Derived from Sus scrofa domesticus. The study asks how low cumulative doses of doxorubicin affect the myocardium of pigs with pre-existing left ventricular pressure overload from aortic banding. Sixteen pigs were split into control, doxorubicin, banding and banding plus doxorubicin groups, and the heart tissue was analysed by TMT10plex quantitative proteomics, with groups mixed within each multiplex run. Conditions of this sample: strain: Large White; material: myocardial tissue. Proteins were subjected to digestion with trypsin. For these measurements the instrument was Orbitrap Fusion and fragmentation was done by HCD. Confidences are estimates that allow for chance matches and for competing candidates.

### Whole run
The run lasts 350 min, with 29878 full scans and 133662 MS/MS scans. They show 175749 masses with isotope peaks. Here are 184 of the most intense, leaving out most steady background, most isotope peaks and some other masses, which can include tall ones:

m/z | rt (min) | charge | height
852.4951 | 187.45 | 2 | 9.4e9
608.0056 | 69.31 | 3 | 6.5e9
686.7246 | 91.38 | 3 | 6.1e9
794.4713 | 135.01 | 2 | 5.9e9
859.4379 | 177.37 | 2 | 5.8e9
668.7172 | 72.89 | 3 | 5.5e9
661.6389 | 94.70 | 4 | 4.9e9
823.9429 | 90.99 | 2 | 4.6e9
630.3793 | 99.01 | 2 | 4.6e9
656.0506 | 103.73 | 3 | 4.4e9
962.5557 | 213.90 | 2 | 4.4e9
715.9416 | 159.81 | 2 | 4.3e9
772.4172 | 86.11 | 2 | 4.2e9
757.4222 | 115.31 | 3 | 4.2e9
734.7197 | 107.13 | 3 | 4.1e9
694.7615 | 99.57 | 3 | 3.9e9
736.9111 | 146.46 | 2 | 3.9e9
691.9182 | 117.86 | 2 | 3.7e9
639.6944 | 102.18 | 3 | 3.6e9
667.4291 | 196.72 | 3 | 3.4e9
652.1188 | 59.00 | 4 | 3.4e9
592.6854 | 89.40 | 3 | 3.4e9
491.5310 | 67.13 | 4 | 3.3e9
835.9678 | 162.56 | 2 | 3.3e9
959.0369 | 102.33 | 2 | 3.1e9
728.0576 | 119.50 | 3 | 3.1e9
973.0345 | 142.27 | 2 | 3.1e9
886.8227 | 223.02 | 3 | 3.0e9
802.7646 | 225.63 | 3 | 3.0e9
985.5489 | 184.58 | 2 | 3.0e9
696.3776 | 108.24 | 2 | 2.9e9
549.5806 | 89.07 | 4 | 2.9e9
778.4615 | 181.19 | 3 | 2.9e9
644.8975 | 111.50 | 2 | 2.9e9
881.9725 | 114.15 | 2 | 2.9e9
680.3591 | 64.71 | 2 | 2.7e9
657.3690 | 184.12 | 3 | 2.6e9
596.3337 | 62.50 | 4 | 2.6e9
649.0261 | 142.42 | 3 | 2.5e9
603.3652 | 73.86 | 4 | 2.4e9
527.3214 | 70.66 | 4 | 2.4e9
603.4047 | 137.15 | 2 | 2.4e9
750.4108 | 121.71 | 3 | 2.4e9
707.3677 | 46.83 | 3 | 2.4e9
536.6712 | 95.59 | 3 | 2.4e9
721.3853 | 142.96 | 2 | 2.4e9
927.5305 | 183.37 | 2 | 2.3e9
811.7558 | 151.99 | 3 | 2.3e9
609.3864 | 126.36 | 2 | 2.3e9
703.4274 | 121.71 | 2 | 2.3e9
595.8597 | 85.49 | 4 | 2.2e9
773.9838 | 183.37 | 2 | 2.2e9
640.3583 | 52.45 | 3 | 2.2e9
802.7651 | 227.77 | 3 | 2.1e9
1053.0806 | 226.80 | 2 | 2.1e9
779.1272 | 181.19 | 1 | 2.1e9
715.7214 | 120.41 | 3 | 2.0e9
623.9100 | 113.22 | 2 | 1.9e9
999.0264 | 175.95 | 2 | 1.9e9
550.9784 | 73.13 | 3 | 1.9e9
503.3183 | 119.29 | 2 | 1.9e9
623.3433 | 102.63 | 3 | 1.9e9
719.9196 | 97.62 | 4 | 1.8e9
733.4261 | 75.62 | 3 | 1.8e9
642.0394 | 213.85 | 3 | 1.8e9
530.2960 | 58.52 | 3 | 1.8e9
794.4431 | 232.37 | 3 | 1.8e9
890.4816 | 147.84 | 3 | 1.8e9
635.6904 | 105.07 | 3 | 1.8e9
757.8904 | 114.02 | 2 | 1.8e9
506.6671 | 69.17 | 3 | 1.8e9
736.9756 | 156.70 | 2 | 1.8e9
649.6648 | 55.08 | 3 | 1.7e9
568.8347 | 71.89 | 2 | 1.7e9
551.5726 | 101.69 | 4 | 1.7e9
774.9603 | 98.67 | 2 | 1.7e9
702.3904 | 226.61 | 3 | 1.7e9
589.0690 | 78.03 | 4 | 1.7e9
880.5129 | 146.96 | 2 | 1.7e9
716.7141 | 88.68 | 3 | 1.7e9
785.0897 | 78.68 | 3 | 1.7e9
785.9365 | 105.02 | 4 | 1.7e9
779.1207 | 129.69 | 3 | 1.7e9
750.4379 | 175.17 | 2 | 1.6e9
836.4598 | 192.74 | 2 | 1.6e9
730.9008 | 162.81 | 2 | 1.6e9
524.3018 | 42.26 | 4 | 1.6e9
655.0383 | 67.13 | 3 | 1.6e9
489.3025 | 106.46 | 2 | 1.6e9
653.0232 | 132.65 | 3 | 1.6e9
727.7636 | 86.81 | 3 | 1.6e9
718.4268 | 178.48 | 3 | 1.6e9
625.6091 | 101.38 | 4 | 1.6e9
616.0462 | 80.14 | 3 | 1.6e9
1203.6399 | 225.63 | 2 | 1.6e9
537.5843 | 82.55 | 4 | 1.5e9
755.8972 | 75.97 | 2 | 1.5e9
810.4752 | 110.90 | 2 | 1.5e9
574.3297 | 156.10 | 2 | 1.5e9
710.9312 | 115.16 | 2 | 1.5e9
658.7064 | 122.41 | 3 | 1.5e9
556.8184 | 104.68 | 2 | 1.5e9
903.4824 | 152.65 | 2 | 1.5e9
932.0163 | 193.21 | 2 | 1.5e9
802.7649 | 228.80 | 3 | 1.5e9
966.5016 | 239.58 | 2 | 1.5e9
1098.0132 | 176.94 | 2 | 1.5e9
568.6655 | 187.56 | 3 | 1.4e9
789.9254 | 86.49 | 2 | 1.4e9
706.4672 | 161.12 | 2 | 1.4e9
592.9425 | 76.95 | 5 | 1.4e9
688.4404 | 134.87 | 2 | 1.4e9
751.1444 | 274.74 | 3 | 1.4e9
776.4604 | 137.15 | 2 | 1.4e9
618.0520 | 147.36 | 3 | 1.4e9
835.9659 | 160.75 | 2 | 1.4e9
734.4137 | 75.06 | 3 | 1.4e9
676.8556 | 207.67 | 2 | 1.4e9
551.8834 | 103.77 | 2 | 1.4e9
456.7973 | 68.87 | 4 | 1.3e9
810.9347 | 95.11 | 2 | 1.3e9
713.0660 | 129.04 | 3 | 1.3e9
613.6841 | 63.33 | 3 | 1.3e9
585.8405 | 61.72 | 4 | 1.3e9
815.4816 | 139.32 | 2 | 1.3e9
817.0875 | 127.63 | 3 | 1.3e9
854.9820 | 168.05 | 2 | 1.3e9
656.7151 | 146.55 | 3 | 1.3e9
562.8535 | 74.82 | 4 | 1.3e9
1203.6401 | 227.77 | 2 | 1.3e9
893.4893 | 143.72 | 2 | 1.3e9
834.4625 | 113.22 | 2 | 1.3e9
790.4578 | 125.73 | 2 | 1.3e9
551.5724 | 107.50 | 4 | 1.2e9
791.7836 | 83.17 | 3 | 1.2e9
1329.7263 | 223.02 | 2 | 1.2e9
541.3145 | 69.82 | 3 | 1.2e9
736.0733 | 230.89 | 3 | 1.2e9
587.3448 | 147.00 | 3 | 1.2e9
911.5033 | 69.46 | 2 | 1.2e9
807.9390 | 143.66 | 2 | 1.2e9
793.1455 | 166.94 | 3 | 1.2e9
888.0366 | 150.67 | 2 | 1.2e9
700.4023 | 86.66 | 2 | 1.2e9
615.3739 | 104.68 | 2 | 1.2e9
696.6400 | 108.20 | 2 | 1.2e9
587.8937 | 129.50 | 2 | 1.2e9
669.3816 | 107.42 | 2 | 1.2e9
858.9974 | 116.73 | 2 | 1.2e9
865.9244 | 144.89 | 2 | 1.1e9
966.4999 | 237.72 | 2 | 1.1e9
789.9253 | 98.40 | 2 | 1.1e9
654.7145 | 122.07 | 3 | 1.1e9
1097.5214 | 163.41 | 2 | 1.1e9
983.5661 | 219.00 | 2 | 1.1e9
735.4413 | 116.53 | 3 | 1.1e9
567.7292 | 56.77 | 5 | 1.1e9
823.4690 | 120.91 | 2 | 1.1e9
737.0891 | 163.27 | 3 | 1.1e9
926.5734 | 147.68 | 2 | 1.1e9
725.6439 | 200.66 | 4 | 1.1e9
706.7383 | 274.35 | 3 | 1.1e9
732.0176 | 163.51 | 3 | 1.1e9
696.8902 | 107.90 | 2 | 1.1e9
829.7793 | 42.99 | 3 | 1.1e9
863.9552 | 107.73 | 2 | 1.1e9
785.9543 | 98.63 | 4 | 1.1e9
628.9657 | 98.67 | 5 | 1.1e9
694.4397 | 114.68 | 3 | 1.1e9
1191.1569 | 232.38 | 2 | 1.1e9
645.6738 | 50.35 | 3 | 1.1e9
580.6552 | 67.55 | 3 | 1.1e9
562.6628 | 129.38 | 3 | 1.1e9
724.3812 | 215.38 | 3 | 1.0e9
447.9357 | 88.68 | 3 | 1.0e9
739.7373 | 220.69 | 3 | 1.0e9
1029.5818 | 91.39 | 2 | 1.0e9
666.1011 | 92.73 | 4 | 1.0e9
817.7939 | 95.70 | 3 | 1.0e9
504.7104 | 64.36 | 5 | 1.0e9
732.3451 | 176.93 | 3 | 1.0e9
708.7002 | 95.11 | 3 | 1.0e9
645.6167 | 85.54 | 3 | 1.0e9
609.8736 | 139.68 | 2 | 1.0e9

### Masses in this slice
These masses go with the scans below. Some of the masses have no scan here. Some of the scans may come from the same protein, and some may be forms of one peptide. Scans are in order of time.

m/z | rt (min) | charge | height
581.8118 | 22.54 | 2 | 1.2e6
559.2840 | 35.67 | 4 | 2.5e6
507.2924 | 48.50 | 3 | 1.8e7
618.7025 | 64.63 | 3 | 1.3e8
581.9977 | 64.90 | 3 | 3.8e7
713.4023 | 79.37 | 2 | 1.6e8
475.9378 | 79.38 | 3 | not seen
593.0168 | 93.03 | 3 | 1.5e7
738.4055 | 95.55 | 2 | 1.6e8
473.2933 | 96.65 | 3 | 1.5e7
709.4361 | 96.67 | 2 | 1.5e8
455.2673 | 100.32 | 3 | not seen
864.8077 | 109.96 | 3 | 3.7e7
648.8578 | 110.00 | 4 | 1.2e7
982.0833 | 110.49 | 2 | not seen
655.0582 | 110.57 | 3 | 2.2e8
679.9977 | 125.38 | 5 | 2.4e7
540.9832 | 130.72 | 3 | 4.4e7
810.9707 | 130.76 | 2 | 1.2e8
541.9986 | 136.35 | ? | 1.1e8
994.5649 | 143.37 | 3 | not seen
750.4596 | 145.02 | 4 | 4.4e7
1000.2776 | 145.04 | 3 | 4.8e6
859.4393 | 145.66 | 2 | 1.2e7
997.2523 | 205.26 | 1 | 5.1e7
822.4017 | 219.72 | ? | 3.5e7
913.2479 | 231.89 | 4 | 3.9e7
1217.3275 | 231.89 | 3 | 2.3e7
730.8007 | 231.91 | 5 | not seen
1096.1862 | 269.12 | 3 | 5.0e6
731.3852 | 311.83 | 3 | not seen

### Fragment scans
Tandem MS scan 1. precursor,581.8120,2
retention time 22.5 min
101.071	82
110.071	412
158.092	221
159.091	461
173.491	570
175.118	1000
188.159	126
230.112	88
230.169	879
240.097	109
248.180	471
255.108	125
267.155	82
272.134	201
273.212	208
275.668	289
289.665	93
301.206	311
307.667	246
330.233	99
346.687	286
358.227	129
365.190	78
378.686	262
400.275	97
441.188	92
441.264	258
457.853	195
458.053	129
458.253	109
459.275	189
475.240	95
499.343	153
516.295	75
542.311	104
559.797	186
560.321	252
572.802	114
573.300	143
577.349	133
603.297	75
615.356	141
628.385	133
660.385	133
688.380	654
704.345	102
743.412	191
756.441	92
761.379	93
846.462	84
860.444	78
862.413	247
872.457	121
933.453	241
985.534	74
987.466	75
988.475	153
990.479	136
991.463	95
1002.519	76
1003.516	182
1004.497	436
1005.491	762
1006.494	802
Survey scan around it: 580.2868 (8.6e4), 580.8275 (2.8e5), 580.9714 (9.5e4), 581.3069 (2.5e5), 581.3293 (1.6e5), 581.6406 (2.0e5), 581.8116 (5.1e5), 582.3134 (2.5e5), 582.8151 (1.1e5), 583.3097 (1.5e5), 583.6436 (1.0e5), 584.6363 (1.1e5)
Matched peaks:
175.118  y1 +R
475.240  y3 +WN
603.297  y4 +Q
704.345  y5 +T
862.413  y7 +GT
301.206  b1 +[TMT6plex]-A
358.227  b2 +G
459.275  b3 +T
560.321  b4 +T
688.380  b5 +Q
158.092  y1-NH3
272.134  y2-NH3
441.264  b3-H2O
542.311  b4-H2O
273.212  a1
330.233  a2
660.385  a5
572.802  p-H2O++
573.300  p-NH3++
101.071  Imm-Q
159.091  Imm-W
230.169  intact tag
Peptide call: [TMT6plex]-AGTTQWNR
Match confidence: firm
Probably co-isolated: [TMT6plex]-AVVEQTER/2 at m/z 580.83, with b2 400.275, b3 499.343, b4 628.385, b5 756.441, y6 761.379, y7 860.444

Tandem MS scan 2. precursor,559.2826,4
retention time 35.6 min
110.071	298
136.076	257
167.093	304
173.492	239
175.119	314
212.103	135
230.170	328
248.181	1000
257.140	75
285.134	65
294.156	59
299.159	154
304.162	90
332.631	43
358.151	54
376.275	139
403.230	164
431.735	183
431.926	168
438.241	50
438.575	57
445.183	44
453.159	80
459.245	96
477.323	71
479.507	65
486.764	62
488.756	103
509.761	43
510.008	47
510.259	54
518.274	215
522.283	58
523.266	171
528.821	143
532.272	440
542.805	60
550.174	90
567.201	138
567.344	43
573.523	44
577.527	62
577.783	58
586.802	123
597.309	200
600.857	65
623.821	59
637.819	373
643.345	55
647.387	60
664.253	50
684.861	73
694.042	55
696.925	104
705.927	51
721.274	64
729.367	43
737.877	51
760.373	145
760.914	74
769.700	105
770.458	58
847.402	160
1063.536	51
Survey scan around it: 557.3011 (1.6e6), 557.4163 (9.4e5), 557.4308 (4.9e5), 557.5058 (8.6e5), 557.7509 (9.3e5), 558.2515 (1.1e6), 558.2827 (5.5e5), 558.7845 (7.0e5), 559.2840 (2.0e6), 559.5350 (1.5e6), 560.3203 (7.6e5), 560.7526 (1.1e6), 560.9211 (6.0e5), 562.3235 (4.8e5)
Matched peaks:
175.119  y1 +R
304.162  y2 +E
403.230  y3 +V
597.309  y4 +H[Carbamidomethyl]
299.159  y4++
760.373  y5 +Y
847.402  y6 +S
431.735  b5++
488.756  b7++ +GG
1063.536  b8 +S
532.272  b8++
637.819  b10++ +PN
737.877  b12++ +LS
577.783  y9-NH3++
567.344  b3-NH3
523.266  b8-H2O++
729.367  b12-NH3++
445.183  internal SYH[Carbamidomethyl]
110.071  Imm-H
136.076  Imm-Y
230.170  intact tag
Peptide call: [TMT6plex]-RPTYDGGSPNLSYH[Carbamidomethyl]VER
Match confidence: good

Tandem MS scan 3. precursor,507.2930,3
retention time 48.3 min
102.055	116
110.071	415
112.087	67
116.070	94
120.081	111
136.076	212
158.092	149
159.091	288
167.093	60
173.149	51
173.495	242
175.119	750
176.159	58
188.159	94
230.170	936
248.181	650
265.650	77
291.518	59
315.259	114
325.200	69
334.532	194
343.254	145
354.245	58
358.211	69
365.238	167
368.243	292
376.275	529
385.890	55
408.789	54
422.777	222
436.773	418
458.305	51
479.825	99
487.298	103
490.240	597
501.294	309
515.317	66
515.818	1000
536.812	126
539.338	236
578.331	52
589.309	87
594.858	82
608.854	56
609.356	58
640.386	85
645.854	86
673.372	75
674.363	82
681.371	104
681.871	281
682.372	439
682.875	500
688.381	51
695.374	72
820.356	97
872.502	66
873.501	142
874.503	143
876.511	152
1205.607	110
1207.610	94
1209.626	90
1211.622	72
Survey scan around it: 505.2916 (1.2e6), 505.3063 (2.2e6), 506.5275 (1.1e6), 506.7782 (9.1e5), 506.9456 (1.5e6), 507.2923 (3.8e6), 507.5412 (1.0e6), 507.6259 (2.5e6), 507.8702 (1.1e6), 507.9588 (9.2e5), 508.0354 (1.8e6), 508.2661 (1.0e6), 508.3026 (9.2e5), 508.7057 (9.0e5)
Matched peaks:
175.119  y1 +R
490.240  y3 +WE
820.356  y7
589.309  y8++ +K[TMT6plex]
343.254  b1 +[TMT6plex]-L
458.305  b5++
515.818  b6++ +D
608.854  b7++ +W
673.372  b8++ +E
158.092  y1-NH3
315.259  a1
501.294  p-H2O+++
102.055  Imm-E
112.087  Imm-R-NH3
159.091  Imm-W
230.170  intact tag
609.356  b7++ M+1
Peptide call: [TMT6plex]-LK[TMT6plex]GSADWER
Match confidence: firm

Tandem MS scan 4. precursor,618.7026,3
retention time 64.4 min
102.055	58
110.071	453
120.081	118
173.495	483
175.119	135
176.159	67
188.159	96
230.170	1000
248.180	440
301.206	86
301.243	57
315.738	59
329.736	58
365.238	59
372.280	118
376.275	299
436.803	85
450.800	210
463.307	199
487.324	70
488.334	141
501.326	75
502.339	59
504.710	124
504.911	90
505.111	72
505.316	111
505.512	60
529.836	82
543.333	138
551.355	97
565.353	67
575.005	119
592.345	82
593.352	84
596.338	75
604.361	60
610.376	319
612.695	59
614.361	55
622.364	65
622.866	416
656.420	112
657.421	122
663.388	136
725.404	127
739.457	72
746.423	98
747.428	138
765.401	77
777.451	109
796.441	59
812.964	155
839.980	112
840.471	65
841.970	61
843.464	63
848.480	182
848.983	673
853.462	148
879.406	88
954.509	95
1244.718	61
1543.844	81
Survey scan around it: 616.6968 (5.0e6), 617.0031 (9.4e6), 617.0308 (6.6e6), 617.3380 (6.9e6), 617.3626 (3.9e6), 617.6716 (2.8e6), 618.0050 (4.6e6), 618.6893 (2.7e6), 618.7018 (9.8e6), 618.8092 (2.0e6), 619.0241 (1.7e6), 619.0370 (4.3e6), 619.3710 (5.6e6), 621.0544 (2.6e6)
Matched peaks:
376.275  y1 +K[TMT6plex]
463.307  y2 +S
610.376  y3 +F
725.404  y4 +D
796.441  y5 +A
853.462  y6 +G
954.509  y7 +T
777.451  y10++ +K[TMT6plex]IE
301.206  b1 +[TMT6plex]-A
329.736  b2++ +K[TMT6plex]
450.800  b4++ +IE
501.326  b5++ +T
529.836  b6++ +G
565.353  b7++ +A
1244.718  b8 +D
622.866  b8++
593.352  y3-NH3
612.695  p-H2O+++
102.055  Imm-E
120.081  Imm-F
230.170  intact tag
Peptide call: [TMT6plex]-AK[TMT6plex]IETGADFSK[TMT6plex]
Match confidence: firm

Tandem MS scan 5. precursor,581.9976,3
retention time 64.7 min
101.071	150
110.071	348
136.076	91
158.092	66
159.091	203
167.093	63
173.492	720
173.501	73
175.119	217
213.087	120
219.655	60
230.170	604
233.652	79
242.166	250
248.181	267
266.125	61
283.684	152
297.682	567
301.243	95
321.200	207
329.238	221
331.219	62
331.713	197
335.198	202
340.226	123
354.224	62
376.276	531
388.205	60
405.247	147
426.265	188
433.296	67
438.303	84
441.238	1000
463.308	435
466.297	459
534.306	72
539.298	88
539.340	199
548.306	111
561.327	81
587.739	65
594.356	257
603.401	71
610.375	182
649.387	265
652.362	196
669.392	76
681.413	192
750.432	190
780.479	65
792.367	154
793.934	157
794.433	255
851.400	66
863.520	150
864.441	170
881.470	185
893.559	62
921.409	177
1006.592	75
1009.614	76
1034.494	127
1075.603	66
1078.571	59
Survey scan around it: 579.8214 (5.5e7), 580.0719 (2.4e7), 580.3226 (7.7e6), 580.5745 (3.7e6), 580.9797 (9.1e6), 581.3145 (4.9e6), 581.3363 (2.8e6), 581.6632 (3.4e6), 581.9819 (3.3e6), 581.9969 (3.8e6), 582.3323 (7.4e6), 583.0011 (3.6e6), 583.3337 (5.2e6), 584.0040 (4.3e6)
Matched peaks:
376.276  y1 +K[TMT6plex]
463.308  y2 +S
649.387  y3 +W
750.432  y4 +T
863.520  y5 +I
1075.603  y7 +PD
669.392  b4
335.198  b4++
881.470  b6 +PD
441.238  b6++
548.306  b8++ +IT
426.265  b2-NH3
652.362  b4-NH3
864.441  b6-NH3
1078.571  b8-NH3
539.298  b8-H2O++
159.091  Imm-W
230.170  intact tag
Peptide call: [TMT6plex]-GRPEPDITWSK[TMT6plex]
Match confidence: firm

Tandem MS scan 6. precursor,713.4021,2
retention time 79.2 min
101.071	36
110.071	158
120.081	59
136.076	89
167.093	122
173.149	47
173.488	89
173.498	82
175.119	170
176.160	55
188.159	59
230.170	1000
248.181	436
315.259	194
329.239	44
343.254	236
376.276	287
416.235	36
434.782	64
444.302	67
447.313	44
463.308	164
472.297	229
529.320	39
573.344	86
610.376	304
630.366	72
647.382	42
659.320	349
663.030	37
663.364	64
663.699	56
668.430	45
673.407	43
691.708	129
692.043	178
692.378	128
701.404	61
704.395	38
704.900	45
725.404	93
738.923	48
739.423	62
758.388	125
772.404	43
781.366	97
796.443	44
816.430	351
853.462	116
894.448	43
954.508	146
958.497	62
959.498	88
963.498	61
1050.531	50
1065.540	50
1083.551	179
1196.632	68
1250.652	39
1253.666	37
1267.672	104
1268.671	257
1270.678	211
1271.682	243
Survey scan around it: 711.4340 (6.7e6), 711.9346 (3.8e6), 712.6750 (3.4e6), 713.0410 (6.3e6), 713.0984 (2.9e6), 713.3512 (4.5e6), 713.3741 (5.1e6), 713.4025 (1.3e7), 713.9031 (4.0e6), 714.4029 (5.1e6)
Relative to scan 4, this peptide measures about 428.30 Da lighter. Recurring here: that scan's y1, y2, y3, y4, y5, y6 and y7. Shifted by that mass: scan 4's b8 to 816.430 (b6 here).
Matched peaks:
376.276  y1 +K[TMT6plex]
463.308  y2 +S
610.376  y3 +F
725.404  y4 +D
796.443  y5 +A
853.462  y6 +G
954.508  y7 +T
1083.551  y8 +E
343.254  b1 +[TMT6plex]-I
472.297  b2 +E
573.344  b3 +T
630.366  b4 +G
701.404  b5 +A
816.430  b6 +D
963.498  b7 +F
1050.531  b8 +S
1065.540  y8-H2O
315.259  a1
444.302  a2
673.407  a5
704.395  p-H2O++
120.081  Imm-F
230.170  intact tag
704.900  p-H2O++ M+1
Peptide call: [TMT6plex]-IETGADFSK[TMT6plex]
Match confidence: firm

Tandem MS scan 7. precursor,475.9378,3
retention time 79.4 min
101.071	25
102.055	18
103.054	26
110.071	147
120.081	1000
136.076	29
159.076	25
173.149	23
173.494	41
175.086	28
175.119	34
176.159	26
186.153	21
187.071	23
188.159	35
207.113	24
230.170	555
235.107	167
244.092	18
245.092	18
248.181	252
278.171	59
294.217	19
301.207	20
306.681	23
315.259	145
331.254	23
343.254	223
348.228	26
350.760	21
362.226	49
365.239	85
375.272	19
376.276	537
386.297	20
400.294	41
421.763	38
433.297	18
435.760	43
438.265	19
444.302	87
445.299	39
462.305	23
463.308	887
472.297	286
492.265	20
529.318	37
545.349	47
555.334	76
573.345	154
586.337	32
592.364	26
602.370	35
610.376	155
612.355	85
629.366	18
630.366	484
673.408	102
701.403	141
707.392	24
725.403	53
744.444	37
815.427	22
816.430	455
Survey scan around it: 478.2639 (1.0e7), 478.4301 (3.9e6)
Same neutral mass as scan 6, in a different charge state and at about the same time. Shared peaks include scan 6's b3, b4, b5, b6, y1, y2, y3 and y4.
Matched peaks:
376.276  y1 +K[TMT6plex]
463.308  y2 +S
610.376  y3 +F
725.403  y4 +D
343.254  b1 +[TMT6plex]-I
472.297  b2 +E
573.345  b3 +T
630.366  b4 +G
701.403  b5 +A
816.430  b6 +D
445.299  y2-H2O
592.364  y3-H2O
707.392  y4-H2O
555.334  b3-H2O
612.355  b4-H2O
315.259  a1
444.302  a2
545.349  a3
602.370  a4
673.408  a5
159.076  internal TG
187.071  internal AD
207.113  internal FS-CO
235.107  internal FS
244.092  internal GAD
102.055  Imm-E
120.081  Imm-F
230.170  intact tag
Peptide call: [TMT6plex]-IETGADFSK[TMT6plex]
Match confidence: firm

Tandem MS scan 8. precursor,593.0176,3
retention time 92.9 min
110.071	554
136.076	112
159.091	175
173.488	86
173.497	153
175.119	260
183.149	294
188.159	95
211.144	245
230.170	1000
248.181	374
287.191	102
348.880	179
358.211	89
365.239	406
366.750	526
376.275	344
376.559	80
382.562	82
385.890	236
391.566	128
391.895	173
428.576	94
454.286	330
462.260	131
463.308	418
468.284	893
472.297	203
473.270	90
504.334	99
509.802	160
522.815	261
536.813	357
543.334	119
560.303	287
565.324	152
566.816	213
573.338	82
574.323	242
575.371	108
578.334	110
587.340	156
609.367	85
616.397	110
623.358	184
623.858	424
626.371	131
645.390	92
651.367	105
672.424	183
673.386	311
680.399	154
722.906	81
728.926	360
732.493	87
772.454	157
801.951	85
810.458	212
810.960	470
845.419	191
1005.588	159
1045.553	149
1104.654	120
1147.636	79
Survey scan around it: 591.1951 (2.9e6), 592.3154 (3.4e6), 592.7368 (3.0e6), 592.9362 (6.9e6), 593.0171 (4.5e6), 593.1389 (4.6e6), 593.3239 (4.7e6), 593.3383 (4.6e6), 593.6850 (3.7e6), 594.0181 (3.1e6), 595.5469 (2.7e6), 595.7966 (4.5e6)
Matched peaks:
175.119  y1 +R
732.493  y4 +VTK[TMT6plex]
366.750  y4++
1005.588  y7 +ASD
1104.654  y8 +V
287.191  b1 +[TMT6plex]-G
473.270  b2 +W
560.303  b3 +S
673.386  b4 +I
772.454  b5 +V
1045.553  b8 +ASD
616.397  y3-NH3
645.390  a4
587.340  p-NH3+++
159.091  Imm-W
230.170  intact tag
Peptide call: [TMT6plex]-GWSIVASDVTK[TMT6plex]R
Match confidence: firm

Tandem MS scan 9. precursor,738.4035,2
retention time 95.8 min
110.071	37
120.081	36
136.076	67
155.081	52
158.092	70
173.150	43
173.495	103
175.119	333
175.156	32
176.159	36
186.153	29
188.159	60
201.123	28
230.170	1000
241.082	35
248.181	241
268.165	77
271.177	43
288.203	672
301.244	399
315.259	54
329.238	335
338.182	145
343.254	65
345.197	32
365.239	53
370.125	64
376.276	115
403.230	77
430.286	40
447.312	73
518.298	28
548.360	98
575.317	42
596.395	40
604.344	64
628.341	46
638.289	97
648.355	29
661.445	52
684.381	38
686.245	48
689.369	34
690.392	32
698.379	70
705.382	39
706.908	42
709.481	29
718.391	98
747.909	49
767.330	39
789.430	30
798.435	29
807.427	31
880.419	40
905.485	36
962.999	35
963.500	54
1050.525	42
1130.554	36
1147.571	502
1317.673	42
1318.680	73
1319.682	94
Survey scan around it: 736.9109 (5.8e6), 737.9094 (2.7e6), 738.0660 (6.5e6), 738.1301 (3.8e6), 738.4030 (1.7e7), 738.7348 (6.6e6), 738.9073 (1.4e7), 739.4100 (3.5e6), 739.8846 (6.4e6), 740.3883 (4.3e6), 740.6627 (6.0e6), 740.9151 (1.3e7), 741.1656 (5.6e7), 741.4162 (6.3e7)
Matched peaks:
175.119  y1 +R
338.182  y2 +Y
638.289  y5 +GNE
767.330  y6 +E
880.419  y7 +I
1050.525  y9 +GL
1147.571  y10 +P
329.238  b1 +[TMT6plex]-V
596.395  b4 +PGL
709.481  b5 +I
158.092  y1-NH3
1130.554  y10-NH3
301.244  a1
268.165  internal PGL
136.076  Imm-Y
230.170  intact tag
Peptide call: [TMT6plex]-VPGLIEGNEYR
Match confidence: firm

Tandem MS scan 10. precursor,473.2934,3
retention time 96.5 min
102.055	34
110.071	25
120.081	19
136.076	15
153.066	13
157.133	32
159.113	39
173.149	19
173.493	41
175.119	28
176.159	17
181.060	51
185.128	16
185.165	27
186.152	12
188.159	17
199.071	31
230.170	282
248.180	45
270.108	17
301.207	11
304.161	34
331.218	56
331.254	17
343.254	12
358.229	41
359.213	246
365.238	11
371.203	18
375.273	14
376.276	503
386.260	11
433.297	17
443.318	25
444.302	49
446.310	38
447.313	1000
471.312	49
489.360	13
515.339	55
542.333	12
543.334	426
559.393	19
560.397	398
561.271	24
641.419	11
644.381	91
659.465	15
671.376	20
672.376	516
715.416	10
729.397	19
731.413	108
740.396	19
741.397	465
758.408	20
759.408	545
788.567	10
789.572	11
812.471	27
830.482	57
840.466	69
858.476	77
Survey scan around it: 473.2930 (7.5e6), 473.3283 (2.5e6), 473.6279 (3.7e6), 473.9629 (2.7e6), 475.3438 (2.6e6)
Matched peaks:
376.276  y1 +K[TMT6plex]
447.313  y2 +A
560.397  y3 +I
659.465  y4 +V
359.213  b1 +[TMT6plex]-E
543.334  b3 +LA
672.376  b4 +E
759.408  b5 +S
858.476  b6 +V
365.238  y5-NH3++
741.397  b5-H2O
840.466  b6-H2O
331.218  a1
444.302  a2
515.339  a3
644.381  a4
731.413  a5
830.482  a6
157.133  internal LA-CO
185.128  internal LA
102.055  Imm-E
230.170  intact tag
Peptide call: [TMT6plex]-ELAESVIAK[TMT6plex]
Match confidence: firm

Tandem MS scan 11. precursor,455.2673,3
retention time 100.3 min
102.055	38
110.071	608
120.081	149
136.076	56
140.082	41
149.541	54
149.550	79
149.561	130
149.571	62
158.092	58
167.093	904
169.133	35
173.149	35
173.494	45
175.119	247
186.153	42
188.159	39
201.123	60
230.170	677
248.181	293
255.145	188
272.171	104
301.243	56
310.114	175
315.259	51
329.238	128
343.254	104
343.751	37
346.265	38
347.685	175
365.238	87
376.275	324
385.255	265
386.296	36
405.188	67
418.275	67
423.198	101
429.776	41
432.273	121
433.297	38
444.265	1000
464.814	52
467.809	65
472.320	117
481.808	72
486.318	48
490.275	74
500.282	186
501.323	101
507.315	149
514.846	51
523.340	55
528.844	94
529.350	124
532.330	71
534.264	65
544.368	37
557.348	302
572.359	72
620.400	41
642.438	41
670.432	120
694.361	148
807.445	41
Matched peaks:
175.119  y1 +R
272.171  y2 +P
385.255  y3 +L
500.282  y4 +D
694.361  y5 +H[Carbamidomethyl]
347.685  y5++
807.445  y6 +I
329.238  b1 +[TMT6plex]-V
444.265  b2 +D
557.348  b3 +I
670.432  b4 +I
490.275  b6++ +H[Carbamidomethyl]D
158.092  y1-NH3
255.145  y2-NH3
301.243  a1
529.350  a3
642.438  a4
310.114  internal H[Carbamidomethyl]D
423.198  internal IH[Carbamidomethyl]D
110.071  Imm-H
230.170  intact tag
Peptide call: [TMT6plex]-VDIIH[Carbamidomethyl]DLPR
Match confidence: fair

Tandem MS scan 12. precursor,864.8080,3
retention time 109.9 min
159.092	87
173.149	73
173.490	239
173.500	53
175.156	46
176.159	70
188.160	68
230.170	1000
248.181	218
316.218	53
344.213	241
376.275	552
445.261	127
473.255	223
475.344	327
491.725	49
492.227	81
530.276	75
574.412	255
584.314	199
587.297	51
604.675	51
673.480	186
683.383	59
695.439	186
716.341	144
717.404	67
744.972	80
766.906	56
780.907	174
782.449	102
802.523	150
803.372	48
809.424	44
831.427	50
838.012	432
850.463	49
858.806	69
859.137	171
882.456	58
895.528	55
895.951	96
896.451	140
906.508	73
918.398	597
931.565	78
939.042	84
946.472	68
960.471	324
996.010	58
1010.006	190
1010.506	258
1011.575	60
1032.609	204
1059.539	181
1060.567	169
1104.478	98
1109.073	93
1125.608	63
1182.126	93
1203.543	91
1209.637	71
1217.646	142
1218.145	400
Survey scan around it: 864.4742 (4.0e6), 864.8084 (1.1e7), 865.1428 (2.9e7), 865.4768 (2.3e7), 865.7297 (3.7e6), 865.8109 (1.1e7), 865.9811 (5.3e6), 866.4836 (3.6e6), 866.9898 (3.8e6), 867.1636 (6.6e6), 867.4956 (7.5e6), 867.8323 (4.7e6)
Matched peaks:
376.275  y1 +K[TMT6plex]
475.344  y2 +V
574.412  y3 +V
673.480  y4 +V
802.523  y5 +E
931.565  y6 +E
1032.609  y7 +T
695.439  y8++ +K[TMT6plex]
744.972  y9++ +V
838.012  y10++ +W
895.528  y11++ +D
939.042  y12++ +S
344.213  b1 +[TMT6plex]-N
473.255  b2 +E
530.276  b3 +G
587.297  b4 +G
716.341  b5 +E
803.372  b6 +S
918.398  b7 +D
1104.478  b8 +W
1203.543  b9 +V
780.907  b10++ +K[TMT6plex]
831.427  b11++ +T
895.951  b12++ +E
960.471  b13++ +E
1010.006  b14++ +V
1059.539  b15++ +V
1109.073  b16++ +V
316.218  a1
445.261  a2
858.806  p-H2O+++
859.137  p-NH3+++
159.092  Imm-W
230.170  intact tag
896.451  b12++ M+1
1010.506  b14++ M+1
Peptide call: [TMT6plex]-NEGGESDWVK[TMT6plex]TEEVVVK[TMT6plex]
Match confidence: firm

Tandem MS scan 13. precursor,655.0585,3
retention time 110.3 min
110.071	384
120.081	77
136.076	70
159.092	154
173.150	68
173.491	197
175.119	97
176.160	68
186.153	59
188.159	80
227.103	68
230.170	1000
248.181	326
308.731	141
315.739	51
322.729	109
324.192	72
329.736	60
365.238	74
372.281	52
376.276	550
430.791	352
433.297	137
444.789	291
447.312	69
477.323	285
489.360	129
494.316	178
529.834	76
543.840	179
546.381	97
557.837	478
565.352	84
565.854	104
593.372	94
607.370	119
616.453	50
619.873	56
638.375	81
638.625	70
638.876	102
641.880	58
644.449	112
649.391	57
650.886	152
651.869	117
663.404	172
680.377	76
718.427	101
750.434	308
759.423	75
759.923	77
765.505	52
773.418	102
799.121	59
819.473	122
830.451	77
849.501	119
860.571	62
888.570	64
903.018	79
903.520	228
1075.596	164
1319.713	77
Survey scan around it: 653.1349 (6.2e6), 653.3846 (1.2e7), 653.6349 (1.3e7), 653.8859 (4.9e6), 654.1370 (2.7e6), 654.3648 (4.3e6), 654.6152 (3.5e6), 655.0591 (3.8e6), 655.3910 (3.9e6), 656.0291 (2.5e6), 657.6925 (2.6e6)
Matched peaks:
376.276  y1 +K[TMT6plex]
477.323  y2 +T
663.404  y3 +W
750.434  y4 +S
849.501  y5 +V
1075.596  y7 +PE
1319.713  y9 +PF
644.449  b2 +[TMT6plex]-GK[TMT6plex]
322.729  b2++
888.570  b4 +PF
444.789  b4++
557.837  b6++ +PE
607.370  b7++ +V
650.886  b8++ +S
641.880  b8-H2O++
616.453  a2
860.571  a4
120.081  Imm-F
159.092  Imm-W
230.170  intact tag
Peptide call: [TMT6plex]-GK[TMT6plex]PFPEVSWTK[TMT6plex]
Match confidence: firm

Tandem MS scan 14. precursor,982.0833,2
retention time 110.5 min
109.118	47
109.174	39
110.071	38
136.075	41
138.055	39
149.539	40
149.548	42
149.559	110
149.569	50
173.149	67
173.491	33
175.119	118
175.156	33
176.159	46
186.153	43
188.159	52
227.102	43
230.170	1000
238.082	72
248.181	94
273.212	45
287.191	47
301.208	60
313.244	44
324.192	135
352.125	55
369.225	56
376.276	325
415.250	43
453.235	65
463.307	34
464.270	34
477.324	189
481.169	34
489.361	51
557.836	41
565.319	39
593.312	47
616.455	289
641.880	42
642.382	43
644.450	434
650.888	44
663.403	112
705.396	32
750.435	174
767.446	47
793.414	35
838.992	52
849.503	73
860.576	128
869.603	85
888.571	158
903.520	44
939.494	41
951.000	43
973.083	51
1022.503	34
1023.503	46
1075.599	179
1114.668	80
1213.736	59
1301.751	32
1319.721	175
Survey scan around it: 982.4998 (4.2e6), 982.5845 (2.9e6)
The same neutral mass as scan 13, in a different charge state and at about the same time. The peaks in common include that scan's b8++, y1, y2, y3, y4, y5, y7 and y9.
Matched peaks:
376.276  y1 +K[TMT6plex]
477.324  y2 +T
663.403  y3 +W
750.435  y4 +S
849.503  y5 +V
1075.599  y7 +PE
1319.721  y9 +PF
838.992  y10++ +K[TMT6plex]
287.191  b1 +[TMT6plex]-G
644.450  b2 +K[TMT6plex]
888.571  b4 +PF
1114.668  b6 +PE
557.836  b6++
1213.736  b7 +V
650.888  b8++ +S
641.880  b8-H2O++
616.455  a2
860.576  a4
973.083  p-H2O++
227.102  internal PE
230.170  intact tag
642.382  b8-H2O++ M+1
Peptide call: [TMT6plex]-GK[TMT6plex]PFPEVSWTK[TMT6plex]
Match confidence: firm

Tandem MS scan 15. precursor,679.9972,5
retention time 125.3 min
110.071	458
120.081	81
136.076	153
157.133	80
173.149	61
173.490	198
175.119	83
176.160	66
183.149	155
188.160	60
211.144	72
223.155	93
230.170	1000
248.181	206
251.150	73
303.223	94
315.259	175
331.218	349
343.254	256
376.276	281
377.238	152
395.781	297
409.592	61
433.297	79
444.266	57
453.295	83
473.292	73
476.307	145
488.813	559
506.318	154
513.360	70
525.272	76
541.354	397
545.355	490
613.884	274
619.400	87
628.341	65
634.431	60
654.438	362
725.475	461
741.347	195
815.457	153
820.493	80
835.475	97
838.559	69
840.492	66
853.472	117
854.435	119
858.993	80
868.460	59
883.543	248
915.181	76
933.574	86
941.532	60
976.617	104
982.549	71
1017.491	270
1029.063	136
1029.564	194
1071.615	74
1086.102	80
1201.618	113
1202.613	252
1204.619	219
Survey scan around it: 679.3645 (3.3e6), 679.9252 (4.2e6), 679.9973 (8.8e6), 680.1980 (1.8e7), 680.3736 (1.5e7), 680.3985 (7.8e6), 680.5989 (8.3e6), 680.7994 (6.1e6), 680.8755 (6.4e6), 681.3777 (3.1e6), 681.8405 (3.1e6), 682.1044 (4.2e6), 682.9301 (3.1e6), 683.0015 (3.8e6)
Matched peaks:
376.276  y1 +K[TMT6plex]
433.297  y2 +G
395.781  y3++ +K[TMT6plex]
453.295  y4++ +D
976.617  y5 +A
488.813  y5++
545.355  y6++ +I
613.884  y7++ +H
409.592  y7+++
840.492  y11++
815.457  y18+++
853.472  y19+++ +N
331.218  b1 +[TMT6plex]-T
541.354  b3 +PI
654.438  b4 +L
725.475  b5 +A
838.559  b6 +I
858.993  b14++
1029.063  b17++ +PEN
303.223  a1
513.360  a3
183.149  internal PI-CO
211.144  internal PI
223.155  internal LH-CO
251.150  internal LH
473.292  internal DK[TMT6plex]
110.071  Imm-H
230.170  intact tag
1029.564  b17++ M+1
Peptide call: [TMT6plex]-TPILAINPIDRPGEPENLHIADK[TMT6plex]GK[TMT6plex]
Match confidence: firm

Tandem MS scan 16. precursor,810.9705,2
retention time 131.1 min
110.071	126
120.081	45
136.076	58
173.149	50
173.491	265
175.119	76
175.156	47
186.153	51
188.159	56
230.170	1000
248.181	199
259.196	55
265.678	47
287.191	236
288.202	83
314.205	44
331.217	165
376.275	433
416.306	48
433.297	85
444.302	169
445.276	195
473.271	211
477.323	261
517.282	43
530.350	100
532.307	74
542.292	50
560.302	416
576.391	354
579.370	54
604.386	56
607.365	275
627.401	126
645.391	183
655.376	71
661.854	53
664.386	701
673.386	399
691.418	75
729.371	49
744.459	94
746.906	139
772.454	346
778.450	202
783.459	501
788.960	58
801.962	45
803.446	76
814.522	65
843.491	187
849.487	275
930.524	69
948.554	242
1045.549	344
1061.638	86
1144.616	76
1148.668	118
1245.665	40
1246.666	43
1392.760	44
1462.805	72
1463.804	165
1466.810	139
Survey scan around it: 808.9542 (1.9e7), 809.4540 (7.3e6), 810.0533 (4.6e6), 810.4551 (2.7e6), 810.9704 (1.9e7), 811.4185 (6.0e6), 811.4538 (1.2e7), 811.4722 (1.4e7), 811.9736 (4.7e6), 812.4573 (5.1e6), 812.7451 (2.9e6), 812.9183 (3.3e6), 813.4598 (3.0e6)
Against scan 8, the neutral mass is about 156.10 Da lighter. Recurring here: scan 8's b1, b2, b3, b4, b5 and b8. Shifted by that mass: that scan's y4 to 576.391 (y3 here), y7 to 849.487 (y6 here), y8 to 948.554 (y7 here).
Matched peaks:
376.275  y1 +K[TMT6plex]
477.323  y2 +T
576.391  y3 +V
691.418  y4 +D
778.450  y5 +S
849.487  y6 +A
948.554  y7 +V
1061.638  y8 +I
1148.668  y9 +S
287.191  b1 +[TMT6plex]-G
473.271  b2 +W
560.302  b3 +S
673.386  b4 +I
772.454  b5 +V
843.491  b6 +A
930.524  b7 +S
1045.549  b8 +D
1144.616  b9 +V
1245.665  b10 +T
542.292  b3-H2O
655.376  b4-H2O
259.196  a1
445.276  a2
532.307  a3
645.391  a4
744.459  a5
801.962  p-H2O++
230.170  intact tag
1246.666  b10 M+1
Peptide call: [TMT6plex]-GWSIVASDVTK[TMT6plex]
Match confidence: firm

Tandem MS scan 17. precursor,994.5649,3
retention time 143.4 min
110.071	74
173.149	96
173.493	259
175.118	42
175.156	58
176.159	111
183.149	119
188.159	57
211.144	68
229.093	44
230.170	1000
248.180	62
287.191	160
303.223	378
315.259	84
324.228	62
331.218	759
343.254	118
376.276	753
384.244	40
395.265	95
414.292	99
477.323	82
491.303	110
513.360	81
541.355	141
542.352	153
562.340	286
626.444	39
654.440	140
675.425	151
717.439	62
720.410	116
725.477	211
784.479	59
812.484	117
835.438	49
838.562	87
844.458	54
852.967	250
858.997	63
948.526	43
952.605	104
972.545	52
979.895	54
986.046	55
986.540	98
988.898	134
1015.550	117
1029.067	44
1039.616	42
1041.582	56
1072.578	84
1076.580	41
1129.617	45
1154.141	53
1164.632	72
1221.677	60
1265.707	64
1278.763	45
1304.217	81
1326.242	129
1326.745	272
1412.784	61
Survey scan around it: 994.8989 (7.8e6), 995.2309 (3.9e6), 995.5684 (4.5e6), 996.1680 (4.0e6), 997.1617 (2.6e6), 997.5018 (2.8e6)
Compared with scan 15, this peptide measures about 414.28 Da lighter. Recurring here: that scan's b1, b3, b4, b5, b6, b14++, b17++ and y1. Moved by the same mass: scan 15's y5 to 562.340 (y3 here).
Matched peaks:
376.276  y1 +K[TMT6plex]
491.303  y2 +D
562.340  y3 +A
675.425  y4 +I
812.484  y5 +H
1039.616  y7 +NL
1265.707  y9 +PE
852.967  y13++
1015.550  y16++ +PID
1072.578  y17++ +N
1164.632  y19++ +AI
1326.242  y22++ +PIL
331.218  b1 +[TMT6plex]-T
541.355  b3 +PI
654.440  b4 +L
725.477  b5 +A
838.562  b6 +I
952.605  b7 +N
717.439  b11++
858.997  b14++ +PGE
1029.067  b17++ +PEN
1154.141  b19++ +LH
844.458  y13-NH3++
303.223  a1
513.360  a3
626.444  a4
988.898  p-NH3+++
183.149  internal PI-CO
211.144  internal PI
324.228  internal PIL
395.265  internal PILA
110.071  Imm-H
230.170  intact tag
1326.745  y22++ M+1
Peptide call: [TMT6plex]-TPILAINPIDRPGEPENLHIADK[TMT6plex]
Match confidence: firm
Probably co-isolated: [TMT6plex]-IAQLEEQLDNETK[TMT6plex]/2 at m/z 995.05, with b2 414.292, y2 477.323, b3 542.352, y4 720.410, b5 784.479, y5 835.438, y6 948.526, b7 1041.582, y7 1076.580

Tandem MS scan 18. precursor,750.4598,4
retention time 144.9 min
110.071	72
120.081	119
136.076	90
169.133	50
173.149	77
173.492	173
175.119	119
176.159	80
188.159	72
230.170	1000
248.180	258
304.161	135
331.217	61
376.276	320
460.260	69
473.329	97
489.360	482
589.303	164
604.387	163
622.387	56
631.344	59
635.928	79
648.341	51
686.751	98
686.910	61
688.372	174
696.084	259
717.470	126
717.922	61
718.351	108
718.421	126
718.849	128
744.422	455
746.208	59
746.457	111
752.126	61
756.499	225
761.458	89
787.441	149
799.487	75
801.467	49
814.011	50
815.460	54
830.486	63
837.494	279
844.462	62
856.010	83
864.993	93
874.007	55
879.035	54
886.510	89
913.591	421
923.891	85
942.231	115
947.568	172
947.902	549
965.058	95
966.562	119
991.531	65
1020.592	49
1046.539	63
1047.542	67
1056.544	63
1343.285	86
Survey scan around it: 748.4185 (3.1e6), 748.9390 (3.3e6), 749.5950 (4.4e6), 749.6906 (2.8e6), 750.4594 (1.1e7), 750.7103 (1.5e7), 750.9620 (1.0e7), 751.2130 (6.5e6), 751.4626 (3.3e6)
Matched peaks:
376.276  y1 +K[TMT6plex]
489.360  y2 +L
604.387  y3 +D
717.470  y4 +L
913.591  y6 +PV
635.928  y7++ +K[TMT6plex]
756.499  y9++ +LQ
814.011  y10++ +D
331.217  b1 +[TMT6plex]-T
460.260  b2 +E
589.303  b3 +E
688.372  b4 +V
787.441  b5 +V
886.510  b6 +V
622.387  b7++ +K[TMT6plex]
686.910  b8++ +E
744.422  b9++ +D
864.993  b11++ +LQ
696.084  b12+++ +K[TMT6plex]
761.458  b14+++ +PV
837.494  b16+++ +LD
746.208  p-NH3++++
230.170  intact tag
746.457  p-NH3++++ M+1
Peptide call: [TMT6plex]-TEEVVVK[TMT6plex]EDLQK[TMT6plex]PVLDLK[TMT6plex]
Match confidence: firm

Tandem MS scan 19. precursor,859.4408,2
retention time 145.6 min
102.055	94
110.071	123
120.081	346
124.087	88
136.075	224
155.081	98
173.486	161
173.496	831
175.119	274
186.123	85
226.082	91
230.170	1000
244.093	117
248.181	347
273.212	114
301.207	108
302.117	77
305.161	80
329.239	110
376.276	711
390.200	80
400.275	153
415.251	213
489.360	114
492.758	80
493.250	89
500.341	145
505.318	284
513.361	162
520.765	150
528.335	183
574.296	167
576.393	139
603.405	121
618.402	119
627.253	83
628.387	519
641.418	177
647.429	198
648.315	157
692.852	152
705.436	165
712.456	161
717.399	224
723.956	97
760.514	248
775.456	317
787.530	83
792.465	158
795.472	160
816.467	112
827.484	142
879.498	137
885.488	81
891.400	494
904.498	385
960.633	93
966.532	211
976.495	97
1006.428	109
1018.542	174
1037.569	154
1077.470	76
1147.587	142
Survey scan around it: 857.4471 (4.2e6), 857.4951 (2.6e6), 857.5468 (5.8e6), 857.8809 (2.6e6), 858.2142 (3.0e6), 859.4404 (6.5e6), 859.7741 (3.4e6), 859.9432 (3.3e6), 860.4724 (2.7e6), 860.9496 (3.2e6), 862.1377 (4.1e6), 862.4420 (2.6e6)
Matched peaks:
175.119  y1 +R
648.315  y4 +YYF
891.400  y6 +NE
1006.428  y7 +N[Deamidated]
1077.470  y8 +A
301.207  b1 +[TMT6plex]-A
415.251  b2 +N
528.335  b3 +L
641.418  b4 +L
712.456  b5 +A
827.484  b6 +N[Deamidated]
305.161  y2-NH3
273.212  a1
500.341  a3
102.055  Imm-E
120.081  Imm-F
136.075  Imm-Y
230.170  intact tag
Peptide call: [TMT6plex]-ANLLAN[Deamidated]NEYYFR
Match confidence: firm

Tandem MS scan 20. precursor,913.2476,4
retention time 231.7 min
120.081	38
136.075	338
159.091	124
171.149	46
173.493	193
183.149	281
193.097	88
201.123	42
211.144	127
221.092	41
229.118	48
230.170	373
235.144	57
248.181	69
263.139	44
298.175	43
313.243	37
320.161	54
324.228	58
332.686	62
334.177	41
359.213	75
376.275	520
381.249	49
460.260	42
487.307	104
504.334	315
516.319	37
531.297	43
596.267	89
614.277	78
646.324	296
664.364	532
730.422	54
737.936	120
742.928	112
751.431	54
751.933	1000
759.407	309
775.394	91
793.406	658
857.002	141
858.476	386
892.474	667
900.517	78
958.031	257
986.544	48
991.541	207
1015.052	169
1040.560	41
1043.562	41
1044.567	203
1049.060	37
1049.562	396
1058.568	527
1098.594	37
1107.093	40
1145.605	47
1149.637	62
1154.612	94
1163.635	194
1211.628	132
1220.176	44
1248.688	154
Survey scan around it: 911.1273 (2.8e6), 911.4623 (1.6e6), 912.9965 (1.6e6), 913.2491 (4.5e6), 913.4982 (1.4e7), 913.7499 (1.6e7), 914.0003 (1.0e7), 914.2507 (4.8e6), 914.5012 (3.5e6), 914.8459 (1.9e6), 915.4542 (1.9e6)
Matched peaks:
376.275  y1 +K[TMT6plex]
504.334  y2 +Q
664.364  y3 +C[Carbamidomethyl]
332.686  y3++
793.406  y4 +E
892.474  y5 +V
991.541  y6 +V
1154.612  y7 +Y
1211.628  y8 +G
1040.560  y24+++
359.213  b1 +[TMT6plex]-E
460.260  b2 +T
531.297  b3 +A
646.324  b4 +D
759.407  b5 +L
858.476  b6 +V
1145.605  b8 +WT
751.933  b9++ +K[TMT6plex]
857.002  b11++ +PL
900.517  b12++ +S
958.031  b13++ +D
986.544  b14++ +G
1015.052  b15++ +G
1058.568  b16++ +S
1107.093  b17++ +P
1163.635  b18++ +I
1220.176  b19++ +L
1248.688  b20++ +G
487.307  y2-NH3
775.394  y4-H2O
742.928  b9-H2O++
1049.562  b16-H2O++
183.149  internal PL-CO
193.097  internal GY-CO
201.123  internal LS
211.144  internal PL
221.092  internal GY
229.118  internal DL
235.144  internal YV-CO
263.139  internal YV
298.175  internal PLS
320.161  internal GYV
324.228  internal PIL
334.177  internal LGY
381.249  internal PILG
136.075  Imm-Y
159.091  Imm-W
230.170  intact tag
Peptide call: [TMT6plex]-ETADLVWTK[TMT6plex]PLSDGGSPILGYVVEC[Carbamidomethyl]QK[TMT6plex]
Match confidence: firm

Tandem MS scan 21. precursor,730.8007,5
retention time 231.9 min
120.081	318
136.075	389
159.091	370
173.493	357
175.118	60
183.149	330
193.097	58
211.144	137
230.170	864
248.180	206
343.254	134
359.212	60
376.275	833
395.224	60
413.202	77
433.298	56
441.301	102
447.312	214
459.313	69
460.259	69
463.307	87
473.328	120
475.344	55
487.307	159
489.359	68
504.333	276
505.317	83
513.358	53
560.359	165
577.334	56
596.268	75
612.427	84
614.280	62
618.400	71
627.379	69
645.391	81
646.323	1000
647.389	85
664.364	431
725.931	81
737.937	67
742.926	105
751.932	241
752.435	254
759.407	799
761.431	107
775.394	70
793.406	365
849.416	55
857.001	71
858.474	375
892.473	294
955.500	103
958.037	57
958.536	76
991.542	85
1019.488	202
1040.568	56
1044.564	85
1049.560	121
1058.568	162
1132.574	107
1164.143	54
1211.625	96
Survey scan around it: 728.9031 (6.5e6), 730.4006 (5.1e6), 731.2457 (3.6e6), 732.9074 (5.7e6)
The same neutral mass as scan 20, in a different charge state and at about the same time. Shared peaks include that scan's y1, y2, y3, y4, y5, y6, y8 and y24+++.
Matched peaks:
376.275  y1 +K[TMT6plex]
504.333  y2 +Q
664.364  y3 +C[Carbamidomethyl]
793.406  y4 +E
892.473  y5 +V
991.542  y6 +V
1211.625  y8 +GY
1040.568  y24+++
359.212  b1 +[TMT6plex]-E
460.259  b2 +T
646.323  b4 +AD
759.407  b5 +L
858.474  b6 +V
751.932  b9++ +WTK[TMT6plex]
857.001  b11++ +PL
958.037  b13++ +SD
1058.568  b16++ +GGS
487.307  y2-NH3
775.394  y4-H2O
742.926  b9-H2O++
1049.560  b16-H2O++
183.149  internal PL-CO
211.144  internal PL
413.202  internal PLSD
441.301  internal TK[TMT6plex]-H2O
459.313  internal TK[TMT6plex]
627.379  internal WTK[TMT6plex]-H2O
645.391  internal WTK[TMT6plex]
136.075  Imm-Y
159.091  Imm-W
230.170  intact tag
752.435  b9++ M+1
958.536  b13++ M+1
Peptide call: [TMT6plex]-ETADLVWTK[TMT6plex]PLSDGGSPILGYVVEC[Carbamidomethyl]QK[TMT6plex]
Match confidence: firm

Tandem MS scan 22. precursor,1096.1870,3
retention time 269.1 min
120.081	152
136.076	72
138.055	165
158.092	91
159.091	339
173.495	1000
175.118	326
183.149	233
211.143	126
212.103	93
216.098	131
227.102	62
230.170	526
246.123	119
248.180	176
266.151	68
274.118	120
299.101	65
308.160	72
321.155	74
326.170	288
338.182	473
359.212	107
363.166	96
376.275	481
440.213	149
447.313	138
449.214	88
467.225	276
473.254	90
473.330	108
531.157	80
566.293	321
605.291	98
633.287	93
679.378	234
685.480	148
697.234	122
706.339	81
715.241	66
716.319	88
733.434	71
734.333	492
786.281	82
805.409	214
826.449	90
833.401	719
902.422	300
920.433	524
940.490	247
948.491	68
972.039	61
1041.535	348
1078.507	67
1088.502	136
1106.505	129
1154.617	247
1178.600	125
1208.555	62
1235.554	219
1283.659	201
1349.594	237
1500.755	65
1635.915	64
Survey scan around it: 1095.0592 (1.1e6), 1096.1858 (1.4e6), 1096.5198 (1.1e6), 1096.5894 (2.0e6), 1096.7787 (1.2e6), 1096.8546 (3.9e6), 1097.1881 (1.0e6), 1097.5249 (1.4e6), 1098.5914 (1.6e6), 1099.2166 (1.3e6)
Matched peaks:
175.118  y1 +R
338.182  y2 +Y
467.225  y3 +E
566.293  y4 +V
679.378  y5 +I
826.449  y6 +F
940.490  y7 +N
1041.535  y8 +T
1154.617  y9 +I
1283.659  y10 +E
359.212  b1 +[TMT6plex]-E
473.254  b2 +N
633.287  b3 +C[Carbamidomethyl]
734.333  b4 +T
833.401  b5 +V
920.433  b6 +S
1106.505  b7 +W
1235.554  b8 +E
1349.594  b9 +N
158.092  y1-NH3
321.155  y2-NH3
449.214  y3-H2O
716.319  b4-H2O
902.422  b6-H2O
1088.502  b7-H2O
605.291  a3
706.339  a4
805.409  a5
183.149  internal PL-CO
211.143  internal PL
212.103  internal NP
216.098  internal TN
246.123  internal SW-CO
274.118  internal SW
326.170  internal PLD
363.166  internal TNF
440.213  internal NPLD
120.081  Imm-F
136.076  Imm-Y
159.091  Imm-W
230.170  intact tag
Peptide call: [TMT6plex]-ENC[Carbamidomethyl]TVSWENPLDNGGTEITNFIVEYR
Match confidence: firm

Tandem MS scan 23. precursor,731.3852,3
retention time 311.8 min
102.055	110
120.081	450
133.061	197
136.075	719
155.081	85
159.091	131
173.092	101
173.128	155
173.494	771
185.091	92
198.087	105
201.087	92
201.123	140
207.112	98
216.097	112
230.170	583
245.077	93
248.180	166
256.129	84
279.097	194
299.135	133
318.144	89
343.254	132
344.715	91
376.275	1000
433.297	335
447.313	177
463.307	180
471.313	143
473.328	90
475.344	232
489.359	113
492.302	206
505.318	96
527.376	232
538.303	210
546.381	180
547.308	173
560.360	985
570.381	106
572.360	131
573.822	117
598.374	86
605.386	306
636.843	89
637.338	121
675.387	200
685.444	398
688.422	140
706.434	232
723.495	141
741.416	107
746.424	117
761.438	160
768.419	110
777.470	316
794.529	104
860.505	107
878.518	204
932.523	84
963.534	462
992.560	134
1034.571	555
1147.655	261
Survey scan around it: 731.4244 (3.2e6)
Matched peaks:
133.061  y1 +N
492.302  b2 +[TMT6plex]-YV
605.386  b3 +I
706.434  b4 +T
777.470  b5 +A
878.518  b6 +T
992.560  b7 +N
688.422  b4-H2O
860.505  b6-H2O
198.087  internal AGS-H2O
216.097  internal AGS
120.081  Imm-F
136.075  Imm-Y
230.170  intact tag
Peptide call: [TMT6plex]-YVITATNTAGSFVAYATVN
Match confidence: good

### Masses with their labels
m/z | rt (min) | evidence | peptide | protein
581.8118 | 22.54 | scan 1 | [TMT6plex]-AGTTQWNR | Titin (A0A8D1CN76)
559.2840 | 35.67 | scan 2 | [TMT6plex]-RPTYDGGSPNLSYH[Carbamidomethyl]VER | Titin (A0A8D1CN76)
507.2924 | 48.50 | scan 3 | [TMT6plex]-LK[TMT6plex]GSADWER | Titin (A0A8D1CN76)
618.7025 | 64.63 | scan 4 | [TMT6plex]-AK[TMT6plex]IETGADFSK[TMT6plex] | Titin (A0A8D1CN76)
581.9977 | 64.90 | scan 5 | [TMT6plex]-GRPEPDITWSK[TMT6plex] | Titin (A0A8D1CN76)
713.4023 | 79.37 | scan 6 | [TMT6plex]-IETGADFSK[TMT6plex] | Titin (A0A8D1CN76)
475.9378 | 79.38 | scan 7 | [TMT6plex]-IETGADFSK[TMT6plex] | Titin (A0A8D1CN76)
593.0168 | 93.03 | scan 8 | [TMT6plex]-GWSIVASDVTK[TMT6plex]R | Titin (A0A8D1CN76)
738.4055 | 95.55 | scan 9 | [TMT6plex]-VPGLIEGNEYR | Titin (A0A8D1CN76)
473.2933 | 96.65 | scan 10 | [TMT6plex]-ELAESVIAK[TMT6plex] | Titin (A0A8D1CN76)
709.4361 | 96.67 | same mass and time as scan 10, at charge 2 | [TMT6plex]-ELAESVIAK[TMT6plex] | Titin (A0A8D1CN76)
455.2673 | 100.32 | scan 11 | [TMT6plex]-VDIIH[Carbamidomethyl]DLPR (uncertain) | Titin (A0A8D1CN76), if the peptide is right
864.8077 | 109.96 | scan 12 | [TMT6plex]-NEGGESDWVK[TMT6plex]TEEVVVK[TMT6plex] | Titin (A0A8D1CN76)
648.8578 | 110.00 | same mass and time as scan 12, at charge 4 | [TMT6plex]-NEGGESDWVK[TMT6plex]TEEVVVK[TMT6plex] | Titin (A0A8D1CN76)
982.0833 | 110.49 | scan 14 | [TMT6plex]-GK[TMT6plex]PFPEVSWTK[TMT6plex] | Titin (A0A8D1CN76)
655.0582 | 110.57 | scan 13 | [TMT6plex]-GK[TMT6plex]PFPEVSWTK[TMT6plex] | Titin (A0A8D1CN76)
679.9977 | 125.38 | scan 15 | [TMT6plex]-TPILAINPIDRPGEPENLHIADK[TMT6plex]GK[TMT6plex] | Titin (A0A8D1CN76)
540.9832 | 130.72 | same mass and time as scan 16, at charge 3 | [TMT6plex]-GWSIVASDVTK[TMT6plex] | Titin (A0A8D1CN76)
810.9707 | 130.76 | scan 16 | [TMT6plex]-GWSIVASDVTK[TMT6plex] | Titin (A0A8D1CN76)
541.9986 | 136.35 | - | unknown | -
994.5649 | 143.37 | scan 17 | [TMT6plex]-TPILAINPIDRPGEPENLHIADK[TMT6plex] | Titin (A0A8D1CN76)
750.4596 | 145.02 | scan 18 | [TMT6plex]-TEEVVVK[TMT6plex]EDLQK[TMT6plex]PVLDLK[TMT6plex] | Titin (A0A8D1CN76)
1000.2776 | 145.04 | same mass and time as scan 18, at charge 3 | [TMT6plex]-TEEVVVK[TMT6plex]EDLQK[TMT6plex]PVLDLK[TMT6plex] | Titin (A0A8D1CN76)
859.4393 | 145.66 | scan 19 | [TMT6plex]-ANLLAN[Deamidated]NEYYFR | Titin (A0A8D1CN76)
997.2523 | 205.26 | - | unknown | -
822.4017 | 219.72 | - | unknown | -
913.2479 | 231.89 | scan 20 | [TMT6plex]-ETADLVWTK[TMT6plex]PLSDGGSPILGYVVEC[Carbamidomethyl]QK[TMT6plex] | Titin (A0A8D1CN76)
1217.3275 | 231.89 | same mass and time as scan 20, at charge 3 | [TMT6plex]-ETADLVWTK[TMT6plex]PLSDGGSPILGYVVEC[Carbamidomethyl]QK[TMT6plex] | Titin (A0A8D1CN76)
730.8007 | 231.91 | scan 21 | [TMT6plex]-ETADLVWTK[TMT6plex]PLSDGGSPILGYVVEC[Carbamidomethyl]QK[TMT6plex] | Titin (A0A8D1CN76)
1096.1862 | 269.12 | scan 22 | [TMT6plex]-ENC[Carbamidomethyl]TVSWENPLDNGGTEITNFIVEYR | Titin (A0A8D1CN76)
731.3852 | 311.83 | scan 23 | [TMT6plex]-YVITATNTAGSFVAYATVN | Titin (A0A8D1CN76)

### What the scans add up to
- Scans 1, 2, 3, 4, 5, 6, 7, 8, 9, 10, 12, 13, 14, 15, 16, 17, 18, 19, 20, 21, 22 and 23: 19 peptides of Titin (A0A8D1CN76). These scans cover residues 11415-11449, 11463-11473, 11489-11497, 11531-11541, 11613-11638, 11644-11655, 11659-11670, 11687-11711, 11720-11736, 11738-11746, 11776-11803, 11824-11834, 11847-11857 and 11871-11889 of its 27023 residues. Scan 11 may belong here too.